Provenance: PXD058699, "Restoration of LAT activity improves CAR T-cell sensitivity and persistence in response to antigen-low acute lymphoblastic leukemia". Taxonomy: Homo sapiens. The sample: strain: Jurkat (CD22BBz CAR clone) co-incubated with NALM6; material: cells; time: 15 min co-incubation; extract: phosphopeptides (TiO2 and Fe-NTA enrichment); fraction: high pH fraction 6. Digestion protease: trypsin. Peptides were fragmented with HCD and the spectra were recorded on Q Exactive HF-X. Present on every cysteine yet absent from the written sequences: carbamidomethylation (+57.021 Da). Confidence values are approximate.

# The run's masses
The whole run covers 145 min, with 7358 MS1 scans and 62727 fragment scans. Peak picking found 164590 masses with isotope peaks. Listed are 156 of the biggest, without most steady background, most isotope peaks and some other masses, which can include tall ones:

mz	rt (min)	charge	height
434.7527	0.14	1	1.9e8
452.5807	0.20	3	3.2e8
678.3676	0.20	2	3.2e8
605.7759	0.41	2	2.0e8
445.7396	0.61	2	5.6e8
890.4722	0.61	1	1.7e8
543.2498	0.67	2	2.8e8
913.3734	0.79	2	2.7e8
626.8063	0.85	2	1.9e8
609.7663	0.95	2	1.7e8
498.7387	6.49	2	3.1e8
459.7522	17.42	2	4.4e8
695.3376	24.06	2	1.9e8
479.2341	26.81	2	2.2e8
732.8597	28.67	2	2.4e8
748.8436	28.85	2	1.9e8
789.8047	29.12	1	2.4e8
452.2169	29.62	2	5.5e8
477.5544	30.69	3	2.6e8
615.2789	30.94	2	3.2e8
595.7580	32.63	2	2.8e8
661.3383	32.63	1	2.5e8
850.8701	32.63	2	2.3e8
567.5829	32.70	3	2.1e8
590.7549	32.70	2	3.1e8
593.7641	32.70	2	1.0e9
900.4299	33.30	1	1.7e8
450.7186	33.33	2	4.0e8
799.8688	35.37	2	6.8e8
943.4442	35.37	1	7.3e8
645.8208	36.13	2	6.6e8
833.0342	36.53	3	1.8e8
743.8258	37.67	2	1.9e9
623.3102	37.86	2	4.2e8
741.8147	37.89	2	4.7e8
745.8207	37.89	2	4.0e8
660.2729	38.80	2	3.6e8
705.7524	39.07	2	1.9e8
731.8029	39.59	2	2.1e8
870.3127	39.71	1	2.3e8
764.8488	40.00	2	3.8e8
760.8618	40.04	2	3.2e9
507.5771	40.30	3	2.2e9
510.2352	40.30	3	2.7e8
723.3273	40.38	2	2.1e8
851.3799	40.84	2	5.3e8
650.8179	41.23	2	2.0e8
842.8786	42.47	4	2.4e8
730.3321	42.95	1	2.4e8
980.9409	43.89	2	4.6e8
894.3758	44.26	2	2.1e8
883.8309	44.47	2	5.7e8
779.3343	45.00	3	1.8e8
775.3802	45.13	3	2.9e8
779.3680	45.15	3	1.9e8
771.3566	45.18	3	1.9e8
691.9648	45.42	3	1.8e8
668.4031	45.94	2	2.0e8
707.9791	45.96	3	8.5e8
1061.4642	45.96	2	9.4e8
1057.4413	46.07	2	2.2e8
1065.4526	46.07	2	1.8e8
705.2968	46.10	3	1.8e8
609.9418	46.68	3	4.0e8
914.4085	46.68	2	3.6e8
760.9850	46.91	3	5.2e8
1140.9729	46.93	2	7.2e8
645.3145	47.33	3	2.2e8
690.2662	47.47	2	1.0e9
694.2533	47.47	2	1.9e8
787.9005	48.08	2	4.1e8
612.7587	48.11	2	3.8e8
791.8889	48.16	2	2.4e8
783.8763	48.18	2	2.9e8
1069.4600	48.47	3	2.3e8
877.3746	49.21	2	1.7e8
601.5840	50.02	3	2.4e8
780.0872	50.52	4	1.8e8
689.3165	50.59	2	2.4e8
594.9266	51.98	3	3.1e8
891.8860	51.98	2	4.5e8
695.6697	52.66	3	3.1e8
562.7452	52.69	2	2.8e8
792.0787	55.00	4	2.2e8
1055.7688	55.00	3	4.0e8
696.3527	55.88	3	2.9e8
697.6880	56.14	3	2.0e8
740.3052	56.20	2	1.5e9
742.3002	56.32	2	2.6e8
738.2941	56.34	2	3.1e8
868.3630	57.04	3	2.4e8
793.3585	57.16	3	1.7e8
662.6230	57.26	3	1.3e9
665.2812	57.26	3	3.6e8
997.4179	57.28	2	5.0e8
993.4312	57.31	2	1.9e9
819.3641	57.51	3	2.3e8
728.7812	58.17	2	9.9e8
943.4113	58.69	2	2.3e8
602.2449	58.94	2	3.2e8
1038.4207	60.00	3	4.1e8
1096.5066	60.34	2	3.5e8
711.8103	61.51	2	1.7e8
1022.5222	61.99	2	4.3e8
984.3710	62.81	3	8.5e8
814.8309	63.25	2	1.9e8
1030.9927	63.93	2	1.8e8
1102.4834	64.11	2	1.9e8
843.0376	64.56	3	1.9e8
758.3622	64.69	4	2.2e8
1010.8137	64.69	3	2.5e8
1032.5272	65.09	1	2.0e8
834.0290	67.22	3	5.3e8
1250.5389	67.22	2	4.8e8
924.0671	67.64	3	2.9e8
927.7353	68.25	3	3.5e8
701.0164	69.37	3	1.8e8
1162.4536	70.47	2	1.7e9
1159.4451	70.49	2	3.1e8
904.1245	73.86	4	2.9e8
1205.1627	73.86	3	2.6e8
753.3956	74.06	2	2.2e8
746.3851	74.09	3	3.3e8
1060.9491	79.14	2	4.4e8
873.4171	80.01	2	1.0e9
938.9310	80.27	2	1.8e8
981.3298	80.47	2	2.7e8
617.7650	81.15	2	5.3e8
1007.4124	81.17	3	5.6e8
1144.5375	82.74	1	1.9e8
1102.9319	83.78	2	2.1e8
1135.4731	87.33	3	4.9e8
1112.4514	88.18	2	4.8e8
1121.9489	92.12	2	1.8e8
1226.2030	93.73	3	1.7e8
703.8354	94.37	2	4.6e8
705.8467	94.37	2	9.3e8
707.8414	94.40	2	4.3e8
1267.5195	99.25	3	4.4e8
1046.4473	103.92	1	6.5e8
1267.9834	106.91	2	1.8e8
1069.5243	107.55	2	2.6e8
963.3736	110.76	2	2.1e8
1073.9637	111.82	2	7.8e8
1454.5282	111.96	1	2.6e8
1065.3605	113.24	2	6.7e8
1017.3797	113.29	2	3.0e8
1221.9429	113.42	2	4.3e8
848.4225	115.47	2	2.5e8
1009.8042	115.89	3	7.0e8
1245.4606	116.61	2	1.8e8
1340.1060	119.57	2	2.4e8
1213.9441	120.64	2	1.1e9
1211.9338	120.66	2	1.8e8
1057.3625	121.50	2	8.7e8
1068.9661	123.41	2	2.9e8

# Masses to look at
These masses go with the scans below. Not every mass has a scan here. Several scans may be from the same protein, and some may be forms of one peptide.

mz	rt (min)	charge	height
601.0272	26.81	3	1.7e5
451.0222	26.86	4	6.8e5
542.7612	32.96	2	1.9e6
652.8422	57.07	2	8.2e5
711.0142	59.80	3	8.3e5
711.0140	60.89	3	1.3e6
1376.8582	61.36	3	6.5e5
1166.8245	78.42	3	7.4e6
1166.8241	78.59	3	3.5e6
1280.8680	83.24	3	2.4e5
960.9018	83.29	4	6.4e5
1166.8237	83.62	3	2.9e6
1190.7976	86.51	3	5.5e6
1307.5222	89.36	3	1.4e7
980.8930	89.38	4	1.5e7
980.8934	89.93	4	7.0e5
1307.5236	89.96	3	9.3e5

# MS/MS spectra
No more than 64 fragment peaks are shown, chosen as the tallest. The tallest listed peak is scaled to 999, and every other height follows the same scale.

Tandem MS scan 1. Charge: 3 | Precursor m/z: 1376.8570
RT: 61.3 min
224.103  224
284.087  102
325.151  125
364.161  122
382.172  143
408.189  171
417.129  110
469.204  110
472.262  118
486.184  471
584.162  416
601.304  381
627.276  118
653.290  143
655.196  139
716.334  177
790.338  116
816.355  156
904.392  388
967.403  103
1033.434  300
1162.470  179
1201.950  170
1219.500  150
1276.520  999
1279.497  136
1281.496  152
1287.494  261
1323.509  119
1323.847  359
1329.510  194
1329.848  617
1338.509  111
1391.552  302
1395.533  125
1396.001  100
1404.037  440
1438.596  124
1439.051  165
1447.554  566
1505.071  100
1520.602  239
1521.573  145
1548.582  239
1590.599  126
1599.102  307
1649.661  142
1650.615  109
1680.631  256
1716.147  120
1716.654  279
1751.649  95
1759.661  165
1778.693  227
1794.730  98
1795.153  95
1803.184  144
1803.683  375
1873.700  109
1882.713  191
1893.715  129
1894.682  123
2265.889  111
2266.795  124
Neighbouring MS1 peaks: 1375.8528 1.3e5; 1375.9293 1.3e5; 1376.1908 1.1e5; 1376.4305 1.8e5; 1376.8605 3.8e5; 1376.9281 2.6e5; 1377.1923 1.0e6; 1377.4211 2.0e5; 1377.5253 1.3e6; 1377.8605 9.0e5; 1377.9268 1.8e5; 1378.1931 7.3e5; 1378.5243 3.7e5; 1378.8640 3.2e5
Peptide call: TS(ph)PGTSSAYTSDSPGSYHNEEDEEEDGGEEGMDEQYR(+6), 90%; alternatively T(ph)SPGTSSAYTSDSPGSYHNEEDEEEDGGEEGMDEQYR(+6), 5%
Explained peaks for the leading candidate: b4-H3PO4 325.15, y3 472.26, y4 601.30, y5 716.33, y7 904.39, y8 1033.43, y9 1162.47, y20++ 1201.95, y10 1219.50, y11 1276.52, y35+++ 1287.49, y12 1391.55, y24-NH3++ 1395.53, y24++ 1404.04, y25-NH3++ 1439.05, y25++ 1447.55, y26++ 1505.07, y13 1520.60, y28-NH3++ 1590.60, y28++ 1599.10, y29++ 1680.63, y30++ 1716.15, y30++ isotope 1716.65, y31++ 1759.66, y15 1778.69, y32++ 1803.18, y32++ isotope 1803.68, y34-NH3++ 1873.70, y16 1893.72

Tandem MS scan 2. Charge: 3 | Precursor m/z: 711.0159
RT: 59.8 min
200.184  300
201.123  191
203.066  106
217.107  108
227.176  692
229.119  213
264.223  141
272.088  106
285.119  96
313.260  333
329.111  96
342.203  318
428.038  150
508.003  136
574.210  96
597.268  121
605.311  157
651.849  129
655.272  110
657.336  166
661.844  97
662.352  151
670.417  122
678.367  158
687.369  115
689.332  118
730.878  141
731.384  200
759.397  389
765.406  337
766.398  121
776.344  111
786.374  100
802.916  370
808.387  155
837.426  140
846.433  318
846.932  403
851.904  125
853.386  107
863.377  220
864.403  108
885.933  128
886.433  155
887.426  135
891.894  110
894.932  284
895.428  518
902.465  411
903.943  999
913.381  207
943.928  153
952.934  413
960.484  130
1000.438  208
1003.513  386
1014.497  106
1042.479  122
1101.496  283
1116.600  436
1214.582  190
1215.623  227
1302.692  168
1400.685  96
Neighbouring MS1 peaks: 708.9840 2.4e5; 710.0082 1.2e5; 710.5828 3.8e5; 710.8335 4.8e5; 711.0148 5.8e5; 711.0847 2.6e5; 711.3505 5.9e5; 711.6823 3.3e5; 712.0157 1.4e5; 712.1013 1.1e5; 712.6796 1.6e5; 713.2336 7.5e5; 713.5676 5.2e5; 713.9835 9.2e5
Peptide call: LIDSSGSASVLTHSSSGNS(ph)LK(+4), 45%; alternatively LIDSSGSASVLTHSSS(ph)GNSLK(+4), 40%; alternatively LIDSSGSASVLTHSS(ph)SGNSLK(+4), 10%
Explained peaks for the leading candidate: ID-CO internal 201.12, DS internal 203.07, b2 227.18, ID internal 229.12, y2 264.22, b3 342.20, y13-H3PO4++ 651.85, y12++ 657.34, prec-H3PO4+++ 678.37, y14-H3PO4++ 687.37, y15-H3PO4++ 730.88, y15-H3PO4++ isotope 731.38, y16-H3PO4++ 759.40, y8-H3PO4 765.41, y7 776.34, y17-H3PO4++ 802.92, y16++ 808.39, y18-H3PO4++ 846.43, y18-H3PO4++ isotope 846.93, y17++ 851.90, y8 863.38, y18++ 895.43, y9-H3PO4 902.47, y19-H3PO4++ 903.94, y19-H2O++ 943.93, y19++ 952.93, y20-H3PO4++ 960.48, y9 1000.44, y10-H3PO4 1003.51, y10 1101.50, y11-H3PO4 1116.60, y11 1214.58, y13-H3PO4 1302.69, y13 1400.69

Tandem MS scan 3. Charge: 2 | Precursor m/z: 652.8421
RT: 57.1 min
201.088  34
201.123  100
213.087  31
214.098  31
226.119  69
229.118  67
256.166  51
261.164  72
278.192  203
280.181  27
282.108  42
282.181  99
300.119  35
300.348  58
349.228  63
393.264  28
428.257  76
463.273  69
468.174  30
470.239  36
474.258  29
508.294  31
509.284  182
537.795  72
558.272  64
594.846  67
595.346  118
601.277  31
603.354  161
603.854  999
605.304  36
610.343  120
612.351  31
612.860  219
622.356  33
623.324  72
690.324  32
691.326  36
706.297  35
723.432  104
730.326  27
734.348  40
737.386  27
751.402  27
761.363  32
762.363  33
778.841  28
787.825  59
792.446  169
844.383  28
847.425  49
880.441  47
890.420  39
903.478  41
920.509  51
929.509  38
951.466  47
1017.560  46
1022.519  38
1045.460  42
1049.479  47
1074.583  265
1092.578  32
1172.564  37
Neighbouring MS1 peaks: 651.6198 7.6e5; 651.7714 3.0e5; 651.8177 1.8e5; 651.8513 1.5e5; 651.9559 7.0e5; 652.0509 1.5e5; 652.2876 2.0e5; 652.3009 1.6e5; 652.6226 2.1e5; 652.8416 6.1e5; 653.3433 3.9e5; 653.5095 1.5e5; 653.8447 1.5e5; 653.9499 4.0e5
Peptide call: K(+4)GPQS(ph)LFNAPR(+6), 99%
Explained peaks: PQ internal 226.12, y2-NH3 261.16, y2 278.19, y3 349.23, y4 463.27, y9-H3PO4++ 509.28, y10-H3PO4++ 537.80, y9++ 558.27, prec-H3PO4++ 603.85, y5 610.34, y6 723.43, y7-H3PO4 792.45, y7 890.42, y8-H3PO4 920.51, b9-H3PO4 929.51, y9-H3PO4 1017.56, y10-H3PO4 1074.58, y10 1172.56

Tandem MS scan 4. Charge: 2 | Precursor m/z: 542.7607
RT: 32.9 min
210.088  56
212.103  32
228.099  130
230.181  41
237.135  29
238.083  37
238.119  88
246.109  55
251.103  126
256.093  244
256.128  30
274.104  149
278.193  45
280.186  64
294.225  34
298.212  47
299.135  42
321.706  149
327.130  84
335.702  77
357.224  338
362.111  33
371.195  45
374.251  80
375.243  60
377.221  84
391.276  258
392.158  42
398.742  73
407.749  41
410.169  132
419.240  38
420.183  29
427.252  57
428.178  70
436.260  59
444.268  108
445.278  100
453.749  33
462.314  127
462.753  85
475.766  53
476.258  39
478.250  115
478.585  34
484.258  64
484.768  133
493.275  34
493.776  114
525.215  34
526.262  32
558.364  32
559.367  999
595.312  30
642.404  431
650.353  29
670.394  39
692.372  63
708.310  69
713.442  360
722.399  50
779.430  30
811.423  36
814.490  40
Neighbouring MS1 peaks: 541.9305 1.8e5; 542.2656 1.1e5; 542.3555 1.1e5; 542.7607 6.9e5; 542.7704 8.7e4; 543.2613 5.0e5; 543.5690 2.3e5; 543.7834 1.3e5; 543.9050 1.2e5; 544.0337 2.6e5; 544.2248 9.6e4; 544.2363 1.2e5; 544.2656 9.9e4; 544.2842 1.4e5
Peptide call: DGTAT(ph)PAPIR(+6), 99%
Explained peaks: a3 246.11, b3-H2O 256.09, b3 274.10, y5++ 280.19, y2 294.23, y6-H3PO4++ 321.71, b4-H2O 327.13, y7-H3PO4++ 357.22, y3-NH3 374.25, y3 391.28, y8-H3PO4++ 407.75, b5-H3PO4 428.18, y9-H3PO4++ 436.26, y4 462.31, prec-H3PO4++ 493.78, y5 559.37, y6-H3PO4 642.40, y7-H3PO4 713.44, y7 811.42, y8-H3PO4 814.49

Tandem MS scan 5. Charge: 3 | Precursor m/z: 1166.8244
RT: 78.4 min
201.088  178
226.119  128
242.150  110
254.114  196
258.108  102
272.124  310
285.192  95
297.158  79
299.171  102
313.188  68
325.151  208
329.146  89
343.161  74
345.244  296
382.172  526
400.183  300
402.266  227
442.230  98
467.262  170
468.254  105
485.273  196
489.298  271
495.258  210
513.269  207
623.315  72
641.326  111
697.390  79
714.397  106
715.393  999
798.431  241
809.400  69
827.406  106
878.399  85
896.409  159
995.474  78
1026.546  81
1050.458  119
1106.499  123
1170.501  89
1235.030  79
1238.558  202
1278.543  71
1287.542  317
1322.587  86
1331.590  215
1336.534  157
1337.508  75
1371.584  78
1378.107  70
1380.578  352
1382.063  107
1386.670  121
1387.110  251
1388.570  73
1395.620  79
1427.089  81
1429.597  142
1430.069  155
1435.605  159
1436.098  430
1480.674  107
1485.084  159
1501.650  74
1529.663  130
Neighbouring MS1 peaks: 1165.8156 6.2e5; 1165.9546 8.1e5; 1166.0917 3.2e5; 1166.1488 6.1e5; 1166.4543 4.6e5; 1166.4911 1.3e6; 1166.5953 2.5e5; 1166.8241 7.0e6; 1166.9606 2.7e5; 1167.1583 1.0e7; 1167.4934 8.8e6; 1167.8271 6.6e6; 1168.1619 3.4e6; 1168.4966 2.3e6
Peptide call: EAAAGIQWSEEET(ph)EDEEEEK(+4)EVT(ph)PESGPPK(+4), 85%; alternatively EAAAGIQWS(ph)EEETEDEEEEK(+4)EVT(ph)PESGPPK(+4), 10%
Explained peaks for the leading candidate: b2 201.09, IQ internal 242.15, b3-H2O 254.11, b3 272.12, GIQ internal 299.17, AAGI internal 313.19, b4-H2O 325.15, b4 343.16, y3 345.24, b5-H2O 382.17, b5 400.18, y4 402.27, a6 485.27, y5 489.30, b6-H2O 495.26, b6 513.27, b7-H2O 623.32, b7 641.33, y7-H2O 697.39, y7 715.39, y8-H3PO4 798.43, b8-H2O 809.40, b8 827.41, y8-H2O 878.40, y8 896.41, y9 995.47, y10-H3PO4 1026.55, y18-H3PO4++ 1050.46, y10-H2O 1106.50, y22-H3PO4++ 1287.54, y22++ 1336.53, y23-H3PO4++ 1380.58, y24-NH3++ 1485.08, y26-H3PO4++ 1529.66

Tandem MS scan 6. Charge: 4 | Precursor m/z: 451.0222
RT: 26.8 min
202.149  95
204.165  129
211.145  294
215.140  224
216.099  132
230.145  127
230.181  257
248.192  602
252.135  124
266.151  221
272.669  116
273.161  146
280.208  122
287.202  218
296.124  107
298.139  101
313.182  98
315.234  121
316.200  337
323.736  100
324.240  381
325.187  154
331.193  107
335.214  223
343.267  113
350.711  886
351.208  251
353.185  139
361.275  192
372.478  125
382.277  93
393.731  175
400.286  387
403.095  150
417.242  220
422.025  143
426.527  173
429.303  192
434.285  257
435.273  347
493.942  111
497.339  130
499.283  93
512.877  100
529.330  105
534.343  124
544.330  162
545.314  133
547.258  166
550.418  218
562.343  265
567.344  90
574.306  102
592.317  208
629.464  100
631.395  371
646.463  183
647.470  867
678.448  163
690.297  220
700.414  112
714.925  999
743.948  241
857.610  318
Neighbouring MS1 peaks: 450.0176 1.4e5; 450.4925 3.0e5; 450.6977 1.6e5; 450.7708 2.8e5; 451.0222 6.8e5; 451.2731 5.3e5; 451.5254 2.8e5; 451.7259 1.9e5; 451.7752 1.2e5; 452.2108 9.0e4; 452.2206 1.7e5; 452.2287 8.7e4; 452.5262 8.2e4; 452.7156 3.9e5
Peptide call: TNK(+4)S(ph)PEAK(+4)PLPGK(+4)LPK(+4), 99%
Explained peaks: b2 216.10, y2-H2O 230.18, y2 248.19, PGK(+4) internal 287.20, PEA internal 298.14, y6++ 324.24, b3-NH3 331.19, y3-H2O 343.27, y3 361.28, LPGK(+4) internal 400.29, b4-H3PO4 417.24, prec-H3PO4++++ 426.53, y8++ 429.30, PLPGK(+4) internal 497.34, y14+++ 529.33, y5 550.42, y15+++ 567.34, y6 647.47, y13-H3PO4++ 678.45, y8 857.61

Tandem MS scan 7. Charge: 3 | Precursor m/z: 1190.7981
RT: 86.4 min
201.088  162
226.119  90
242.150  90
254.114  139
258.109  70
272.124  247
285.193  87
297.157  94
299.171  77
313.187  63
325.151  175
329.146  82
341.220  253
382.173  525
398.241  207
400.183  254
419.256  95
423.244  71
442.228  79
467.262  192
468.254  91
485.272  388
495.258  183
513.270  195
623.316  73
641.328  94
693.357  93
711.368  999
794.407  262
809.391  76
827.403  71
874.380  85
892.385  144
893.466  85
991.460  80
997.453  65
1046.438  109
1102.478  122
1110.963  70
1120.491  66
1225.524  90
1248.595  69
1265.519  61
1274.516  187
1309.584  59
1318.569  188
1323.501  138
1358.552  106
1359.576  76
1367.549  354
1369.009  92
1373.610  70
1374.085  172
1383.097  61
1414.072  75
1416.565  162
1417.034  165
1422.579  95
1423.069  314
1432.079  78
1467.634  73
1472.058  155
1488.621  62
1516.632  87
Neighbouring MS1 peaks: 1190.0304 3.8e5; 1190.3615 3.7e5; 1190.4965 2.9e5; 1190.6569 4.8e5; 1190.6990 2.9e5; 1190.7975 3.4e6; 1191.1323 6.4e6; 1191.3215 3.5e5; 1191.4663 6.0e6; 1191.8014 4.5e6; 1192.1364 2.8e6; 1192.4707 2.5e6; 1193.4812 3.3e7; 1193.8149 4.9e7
Relative to scan 5, this peptide measures about 71.92 Da heavier. Shared peaks include scan 5's b2, b3, b5, b6, b7 and b8.
Peptide call: EAAAGIQWS(ph)EEET(ph)EDEEEEKEVT(ph)PESGPPK, 95%
Explained peaks: b2 201.09, IQ internal 242.15, b3-H2O 254.11, b3 272.12, GIQ internal 299.17, AAGI internal 313.19, b4-H2O 325.15, y3 341.22, b5-H2O 382.17, y4 398.24, b5 400.18, y5-H2O 467.26, y5 485.27, b6-H2O 495.26, b6 513.27, b7-H2O 623.32, b7 641.33, y7-H2O 693.36, y7 711.37, y8-H3PO4 794.41, b8-H2O 809.39, b8 827.40, y8-H2O 874.38, y8 892.39, y9-H3PO4 893.47, y9 991.46, y18-H3PO4++ 1046.44, y10-H2O 1102.48, y19-H3PO4++ 1110.96, y10 1120.49, y11 1248.60, y22-H3PO4++ 1323.50

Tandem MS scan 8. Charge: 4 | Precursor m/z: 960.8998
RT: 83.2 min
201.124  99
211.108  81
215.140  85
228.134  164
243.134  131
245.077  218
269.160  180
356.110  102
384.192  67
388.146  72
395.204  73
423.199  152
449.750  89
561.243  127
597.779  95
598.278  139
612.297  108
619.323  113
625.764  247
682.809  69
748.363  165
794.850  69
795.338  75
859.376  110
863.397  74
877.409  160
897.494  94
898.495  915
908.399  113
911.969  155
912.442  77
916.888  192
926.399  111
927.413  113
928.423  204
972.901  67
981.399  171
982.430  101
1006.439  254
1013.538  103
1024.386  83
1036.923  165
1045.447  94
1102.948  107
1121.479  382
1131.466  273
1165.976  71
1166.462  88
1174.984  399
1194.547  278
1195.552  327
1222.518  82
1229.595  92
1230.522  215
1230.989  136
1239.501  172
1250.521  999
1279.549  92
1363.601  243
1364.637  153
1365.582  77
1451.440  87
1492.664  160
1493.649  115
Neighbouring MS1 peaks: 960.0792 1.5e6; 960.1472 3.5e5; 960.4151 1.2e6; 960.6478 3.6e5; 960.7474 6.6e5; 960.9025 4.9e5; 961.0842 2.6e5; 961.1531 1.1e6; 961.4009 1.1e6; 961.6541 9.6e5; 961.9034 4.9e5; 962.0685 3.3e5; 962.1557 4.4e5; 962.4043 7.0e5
Peptide call: DLGHPVEEEDELESGDQEDEDDESEDPGK(+4)DLDHI, 99%
Explained peaks: a2 201.12, b2-H2O 211.11, EL-CO internal 215.14, EL internal 243.13, ED internal 245.08, y2 269.16, y3 384.19, SGDQ internal 388.15, a4 395.20, b4 423.20, y8++ 449.75, b10++ 561.24, y5 612.30, b6 619.32, b11++ 625.76, b7 748.36, y14++ 794.85, y15++ 859.38, b8 877.41, y8 898.50, y16++ 916.89, y17-NH3++ 972.90, y17++ 981.40, b9 1006.44, y9 1013.54, y18-NH3++ 1036.92, y18++ 1045.45, y19++ 1102.95, b10 1121.48, y20++ 1131.47, y21-H2O++ 1165.98, y21-NH3++ 1166.46, y21++ 1174.98, a11 1222.52, y11 1229.60, y22-NH3++ 1230.99, y22++ 1239.50, b11 1250.52, b12 1363.60, b13 1492.66

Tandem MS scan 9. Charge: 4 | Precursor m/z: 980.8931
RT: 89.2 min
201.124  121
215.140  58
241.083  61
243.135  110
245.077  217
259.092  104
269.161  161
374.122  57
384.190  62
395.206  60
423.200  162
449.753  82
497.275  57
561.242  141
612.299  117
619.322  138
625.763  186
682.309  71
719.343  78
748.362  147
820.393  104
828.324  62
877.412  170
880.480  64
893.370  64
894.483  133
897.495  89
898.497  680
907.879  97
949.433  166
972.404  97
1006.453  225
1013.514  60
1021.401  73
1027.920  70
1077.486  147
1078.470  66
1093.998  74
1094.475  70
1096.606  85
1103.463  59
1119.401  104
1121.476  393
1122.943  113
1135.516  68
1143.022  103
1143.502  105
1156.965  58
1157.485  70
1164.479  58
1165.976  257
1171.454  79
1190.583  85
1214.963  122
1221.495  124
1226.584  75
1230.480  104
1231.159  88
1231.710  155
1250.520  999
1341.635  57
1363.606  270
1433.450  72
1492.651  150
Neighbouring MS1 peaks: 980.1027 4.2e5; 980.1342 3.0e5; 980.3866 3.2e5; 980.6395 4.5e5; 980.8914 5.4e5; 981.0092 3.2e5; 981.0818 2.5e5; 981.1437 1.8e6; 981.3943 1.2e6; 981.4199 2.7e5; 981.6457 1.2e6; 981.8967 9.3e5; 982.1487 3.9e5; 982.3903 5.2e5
Relative to scan 8, this peptide measures about 79.97 Da heavier. Recurring here: scan 8's b11++, b12, b13, y2, y3, y5, y8 and y8++. Moved by the same mass, divided by the ion's charge: that scan's y17++ to 1021.40, y20++ to 1171.45, y21++ to 1214.96.
Peptide call: DLGHPVEEEDELESGDQEDEDDES(ph)EDPGK(+4)DLDHI, 99%
Explained peaks: a2 201.12, EL-CO internal 215.14, EE-H2O internal 241.08, EL internal 243.14, ED internal 245.08, EE internal 259.09, y2 269.16, EED internal 374.12, y3 384.19, a4 395.21, b4 423.20, y8++ 449.75, y4 497.28, b10++ 561.24, y5 612.30, b6 619.32, b11++ 625.76, b12++ 682.31, b7 748.36, b8 877.41, y8-H2O 880.48, y8 898.50, y16-H3PO4++ 907.88, y17-H3PO4++ 972.40, b9 1006.45, y9 1013.51, y17++ 1021.40, b10-H2O 1103.46, b10 1121.48, y21-H3PO4++ 1165.98, y20++ 1171.45, y21++ 1214.96, y22-H3PO4++ 1230.48, b11 1250.52, b12 1363.61, b13 1492.65

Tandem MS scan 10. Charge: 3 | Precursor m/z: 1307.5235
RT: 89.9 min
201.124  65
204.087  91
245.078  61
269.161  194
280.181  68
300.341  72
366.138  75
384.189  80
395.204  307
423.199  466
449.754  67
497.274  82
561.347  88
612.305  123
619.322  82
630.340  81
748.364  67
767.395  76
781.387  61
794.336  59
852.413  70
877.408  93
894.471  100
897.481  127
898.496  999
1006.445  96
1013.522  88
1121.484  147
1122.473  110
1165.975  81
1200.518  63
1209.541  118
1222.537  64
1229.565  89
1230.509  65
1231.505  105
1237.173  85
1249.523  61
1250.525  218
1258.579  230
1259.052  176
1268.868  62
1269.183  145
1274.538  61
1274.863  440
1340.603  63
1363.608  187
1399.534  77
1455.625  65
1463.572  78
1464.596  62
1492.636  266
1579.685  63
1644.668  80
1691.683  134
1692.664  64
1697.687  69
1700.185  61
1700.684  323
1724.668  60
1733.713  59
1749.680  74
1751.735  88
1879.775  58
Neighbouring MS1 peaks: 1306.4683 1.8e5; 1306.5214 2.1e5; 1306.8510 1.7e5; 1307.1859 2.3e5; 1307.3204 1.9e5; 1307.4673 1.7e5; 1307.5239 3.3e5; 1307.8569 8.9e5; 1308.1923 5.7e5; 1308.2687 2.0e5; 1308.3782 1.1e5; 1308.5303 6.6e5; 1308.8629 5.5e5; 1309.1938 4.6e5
Same neutral mass as scan 9, in a different charge state. Shared peaks include scan 9's b13, y2, y3, y4, y5, y8, y8++ and y9.
Peptide call: DLGHPVEEEDELESGDQEDEDDES(ph)EDPGK(+4)DLDHI, 95%
Explained peaks: a2 201.12, ED internal 245.08, y2 269.16, y3 384.19, a4 395.20, b4 423.20, y8++ 449.75, y4 497.27, y5 612.31, b6 619.32, PGK(+4)DLD internal 630.34, b7 748.36, b8 877.41, y8 898.50, b9 1006.45, y9 1013.52, b10 1121.48, y20-H3PO4++ 1122.47, y21-H3PO4++ 1165.98, y22-H3PO4++ 1230.51, b11 1250.53, y33+++ 1269.18, prec-H3PO4+++ 1274.86, b12 1363.61, b13 1492.64, b14 1579.69, y29-NH3++ 1692.66, y30-H3PO4++ 1700.68, b16-H2O 1733.71, y30++ 1749.68, b16 1751.74, b17 1879.78

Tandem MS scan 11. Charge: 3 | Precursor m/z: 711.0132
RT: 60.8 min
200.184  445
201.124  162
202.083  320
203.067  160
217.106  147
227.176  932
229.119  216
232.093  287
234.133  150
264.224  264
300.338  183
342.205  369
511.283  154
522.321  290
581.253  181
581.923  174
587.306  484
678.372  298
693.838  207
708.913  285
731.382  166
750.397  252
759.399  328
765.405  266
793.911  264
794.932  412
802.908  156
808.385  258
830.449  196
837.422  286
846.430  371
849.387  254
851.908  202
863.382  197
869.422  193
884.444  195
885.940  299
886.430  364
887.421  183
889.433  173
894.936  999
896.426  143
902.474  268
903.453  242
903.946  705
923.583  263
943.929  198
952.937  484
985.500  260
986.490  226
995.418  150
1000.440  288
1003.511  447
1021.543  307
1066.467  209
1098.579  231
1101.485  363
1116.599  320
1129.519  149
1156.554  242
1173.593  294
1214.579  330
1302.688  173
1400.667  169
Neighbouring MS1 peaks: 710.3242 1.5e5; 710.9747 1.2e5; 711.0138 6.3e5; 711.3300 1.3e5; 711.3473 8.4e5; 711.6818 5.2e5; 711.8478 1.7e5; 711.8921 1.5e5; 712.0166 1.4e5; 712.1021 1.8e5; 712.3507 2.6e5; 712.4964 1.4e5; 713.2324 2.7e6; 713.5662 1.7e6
Peptide call: LIDSSGSASVLTHSSS(ph)GNSLK(+4), 55%; alternatively LIDSSGSASVLTHSS(ph)SGNSLK(+4), 35%; alternatively LIDSSGSASVLTHS(ph)SSGNSLK(+4), 10%
Explained peaks for the leading candidate: SL internal 201.12, NS internal 202.08, DS internal 203.07, b2 227.18, ID internal 229.12, SSG internal 232.09, y2 264.22, b3 342.21, y5 522.32, y7-H3PO4 678.37, y16-H3PO4++ 759.40, y8-H3PO4 765.41, y17-H3PO4++ 802.91, y16++ 808.39, y18-H3PO4++ 846.43, y17++ 851.91, y8 863.38, y9-H3PO4 902.47, y19-H3PO4++ 903.95, y19-H2O++ 943.93, y19++ 952.94, y9 1000.44, y10-H3PO4 1003.51, y10 1101.49, y11-H3PO4 1116.60, y11 1214.58, y13-H3PO4 1302.69, y13 1400.67

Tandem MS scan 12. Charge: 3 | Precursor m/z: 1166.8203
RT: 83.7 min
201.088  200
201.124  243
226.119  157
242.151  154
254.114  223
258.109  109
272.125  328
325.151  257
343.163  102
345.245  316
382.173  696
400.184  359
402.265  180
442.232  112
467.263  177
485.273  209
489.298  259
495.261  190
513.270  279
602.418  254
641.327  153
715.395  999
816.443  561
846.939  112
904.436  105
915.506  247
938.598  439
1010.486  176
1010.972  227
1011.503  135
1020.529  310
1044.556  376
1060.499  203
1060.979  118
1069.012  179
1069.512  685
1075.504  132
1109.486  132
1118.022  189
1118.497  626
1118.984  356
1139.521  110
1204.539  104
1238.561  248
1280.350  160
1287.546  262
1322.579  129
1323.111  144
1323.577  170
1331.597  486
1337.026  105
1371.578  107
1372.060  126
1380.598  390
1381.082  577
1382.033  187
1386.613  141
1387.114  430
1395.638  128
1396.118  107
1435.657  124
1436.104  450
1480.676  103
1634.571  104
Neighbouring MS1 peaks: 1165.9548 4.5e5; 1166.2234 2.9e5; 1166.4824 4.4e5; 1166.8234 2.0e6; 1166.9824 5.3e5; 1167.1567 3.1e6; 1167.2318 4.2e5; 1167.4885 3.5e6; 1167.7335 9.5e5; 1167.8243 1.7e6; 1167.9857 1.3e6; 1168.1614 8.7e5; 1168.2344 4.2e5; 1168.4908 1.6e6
The same precursor as scan 5, but 5 min later. A modification may sit on another residue here, which would move the fragments between the two sites. Shared peaks include that scan's b4, b5, b6, b7, y3, y4, y5 and y7.
Peptide call: EAAAGIQWS(ph)EEET(ph)EDEEEEK(+4)EVTPESGPPK(+4), 99%
Explained peaks: b2 201.09, VT internal 201.12, IQ internal 242.15, b3-H2O 254.11, b3 272.13, b4-H2O 325.15, b4 343.16, y3 345.25, b5-H2O 382.17, b5 400.18, y4 402.27, a6 485.27, y5 489.30, b6-H2O 495.26, b6 513.27, b7 641.33, y7 715.40, y8 816.44, y16++ 904.44, y9 915.51, y18-H3PO4++ 1010.49, y10 1044.56, y20-H3PO4++ 1139.52, y22-H3PO4++ 1287.55

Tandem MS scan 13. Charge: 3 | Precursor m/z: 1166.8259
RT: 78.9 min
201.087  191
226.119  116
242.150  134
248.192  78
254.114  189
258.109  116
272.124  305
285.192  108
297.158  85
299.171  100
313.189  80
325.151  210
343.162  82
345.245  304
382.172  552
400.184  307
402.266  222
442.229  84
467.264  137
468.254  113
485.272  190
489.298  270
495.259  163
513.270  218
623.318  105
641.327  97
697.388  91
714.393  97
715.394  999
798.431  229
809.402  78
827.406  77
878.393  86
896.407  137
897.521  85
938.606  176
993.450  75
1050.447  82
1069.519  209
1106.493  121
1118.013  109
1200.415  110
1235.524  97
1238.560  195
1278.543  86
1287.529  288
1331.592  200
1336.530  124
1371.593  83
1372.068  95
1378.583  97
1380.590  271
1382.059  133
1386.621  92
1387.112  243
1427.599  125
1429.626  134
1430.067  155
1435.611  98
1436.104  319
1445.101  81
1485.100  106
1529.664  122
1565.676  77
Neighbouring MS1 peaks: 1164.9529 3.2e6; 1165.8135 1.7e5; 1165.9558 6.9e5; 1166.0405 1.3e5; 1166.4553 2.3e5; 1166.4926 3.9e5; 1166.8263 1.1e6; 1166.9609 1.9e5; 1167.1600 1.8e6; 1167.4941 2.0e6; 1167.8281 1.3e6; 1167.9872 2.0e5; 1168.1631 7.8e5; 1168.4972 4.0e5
Same precursor as scan 5 and at about the same time. The peaks in common include scan 5's b7, b8, y3, y4, y5, y7, y8 and y22++.
Peptide call: EAAAGIQWSEEET(ph)EDEEEEK(+4)EVT(ph)PESGPPK(+4), 65%; alternatively EAAAGIQWS(ph)EEETEDEEEEK(+4)EVT(ph)PESGPPK(+4), 25%
Explained peaks for the leading candidate: b2 201.09, IQ internal 242.15, y2 248.19, b3-H2O 254.11, b3 272.12, GIQ internal 299.17, AAGI internal 313.19, b4-H2O 325.15, b4 343.16, y3 345.25, b5-H2O 382.17, b5 400.18, y4 402.27, a6 485.27, y5 489.30, b6-H2O 495.26, b6 513.27, b7-H2O 623.32, b7 641.33, y7-H2O 697.39, y7 715.39, y8-H3PO4 798.43, b8-H2O 809.40, b8 827.41, y8-H2O 878.39, y8 896.41, y22++ 1336.53, y23-H3PO4++ 1380.59, y24-NH3++ 1485.10, y26-H3PO4++ 1529.66

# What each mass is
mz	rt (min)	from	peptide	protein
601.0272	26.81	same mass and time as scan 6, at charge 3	TNK(+4)S(ph)PEAK(+4)PLPGK(+4)LPK(+4)	NOP2
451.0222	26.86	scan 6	TNK(+4)S(ph)PEAK(+4)PLPGK(+4)LPK(+4)	NOP2
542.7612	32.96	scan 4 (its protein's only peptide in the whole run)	DGTAT(ph)PAPIR(+6)	NLRP1 (rests on one peptide)
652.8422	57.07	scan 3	K(+4)GPQS(ph)LFNAPR(+6)	NOP2
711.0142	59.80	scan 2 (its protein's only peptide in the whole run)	LIDSSGSASVLTHSSSGNS(ph)LK(+4) (site uncertain)	OSBPL9 (rests on one peptide)
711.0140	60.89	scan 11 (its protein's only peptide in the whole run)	LIDSSGSASVLTHSSS(ph)GNSLK(+4) (site uncertain)	OSBPL9 (rests on one peptide)
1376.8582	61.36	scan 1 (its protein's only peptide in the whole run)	TS(ph)PGTSSAYTSDSPGSYHNEEDEEEDGGEEGMDEQYR(+6) (site uncertain)	NACC1 (rests on one peptide)
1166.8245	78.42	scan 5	EAAAGIQWSEEET(ph)EDEEEEK(+4)EVT(ph)PESGPPK(+4) (site uncertain)	NOP2
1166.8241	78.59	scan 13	EAAAGIQWSEEET(ph)EDEEEEK(+4)EVT(ph)PESGPPK(+4) (site uncertain)	NOP2
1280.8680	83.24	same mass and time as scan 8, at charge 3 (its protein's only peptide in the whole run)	DLGHPVEEEDELESGDQEDEDDESEDPGK(+4)DLDHI	USO1 (rests on one peptide)
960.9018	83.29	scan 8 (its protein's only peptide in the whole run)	DLGHPVEEEDELESGDQEDEDDESEDPGK(+4)DLDHI	USO1 (rests on one peptide)
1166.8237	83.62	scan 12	EAAAGIQWS(ph)EEET(ph)EDEEEEK(+4)EVTPESGPPK(+4)	NOP2
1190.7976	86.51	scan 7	EAAAGIQWS(ph)EEET(ph)EDEEEEKEVT(ph)PESGPPK	NOP2
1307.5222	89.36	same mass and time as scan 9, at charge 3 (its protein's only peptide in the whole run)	DLGHPVEEEDELESGDQEDEDDES(ph)EDPGK(+4)DLDHI	USO1 (rests on one peptide)
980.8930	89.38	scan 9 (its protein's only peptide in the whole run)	DLGHPVEEEDELESGDQEDEDDES(ph)EDPGK(+4)DLDHI	USO1 (rests on one peptide)
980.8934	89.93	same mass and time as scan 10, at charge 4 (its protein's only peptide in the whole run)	DLGHPVEEEDELESGDQEDEDDES(ph)EDPGK(+4)DLDHI	USO1 (rests on one peptide)
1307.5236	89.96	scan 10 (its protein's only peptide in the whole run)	DLGHPVEEEDELESGDQEDEDDES(ph)EDPGK(+4)DLDHI	USO1 (rests on one peptide)

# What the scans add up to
- Scans 3, 5, 6, 7, 12 and 13: 3 peptides of 28S rRNA (cytosine(4447)-C(5))-methyltransferase (NOP2, P46087). These scans cover residues 64-79, 92-102 and 173-202 of its 812 residues.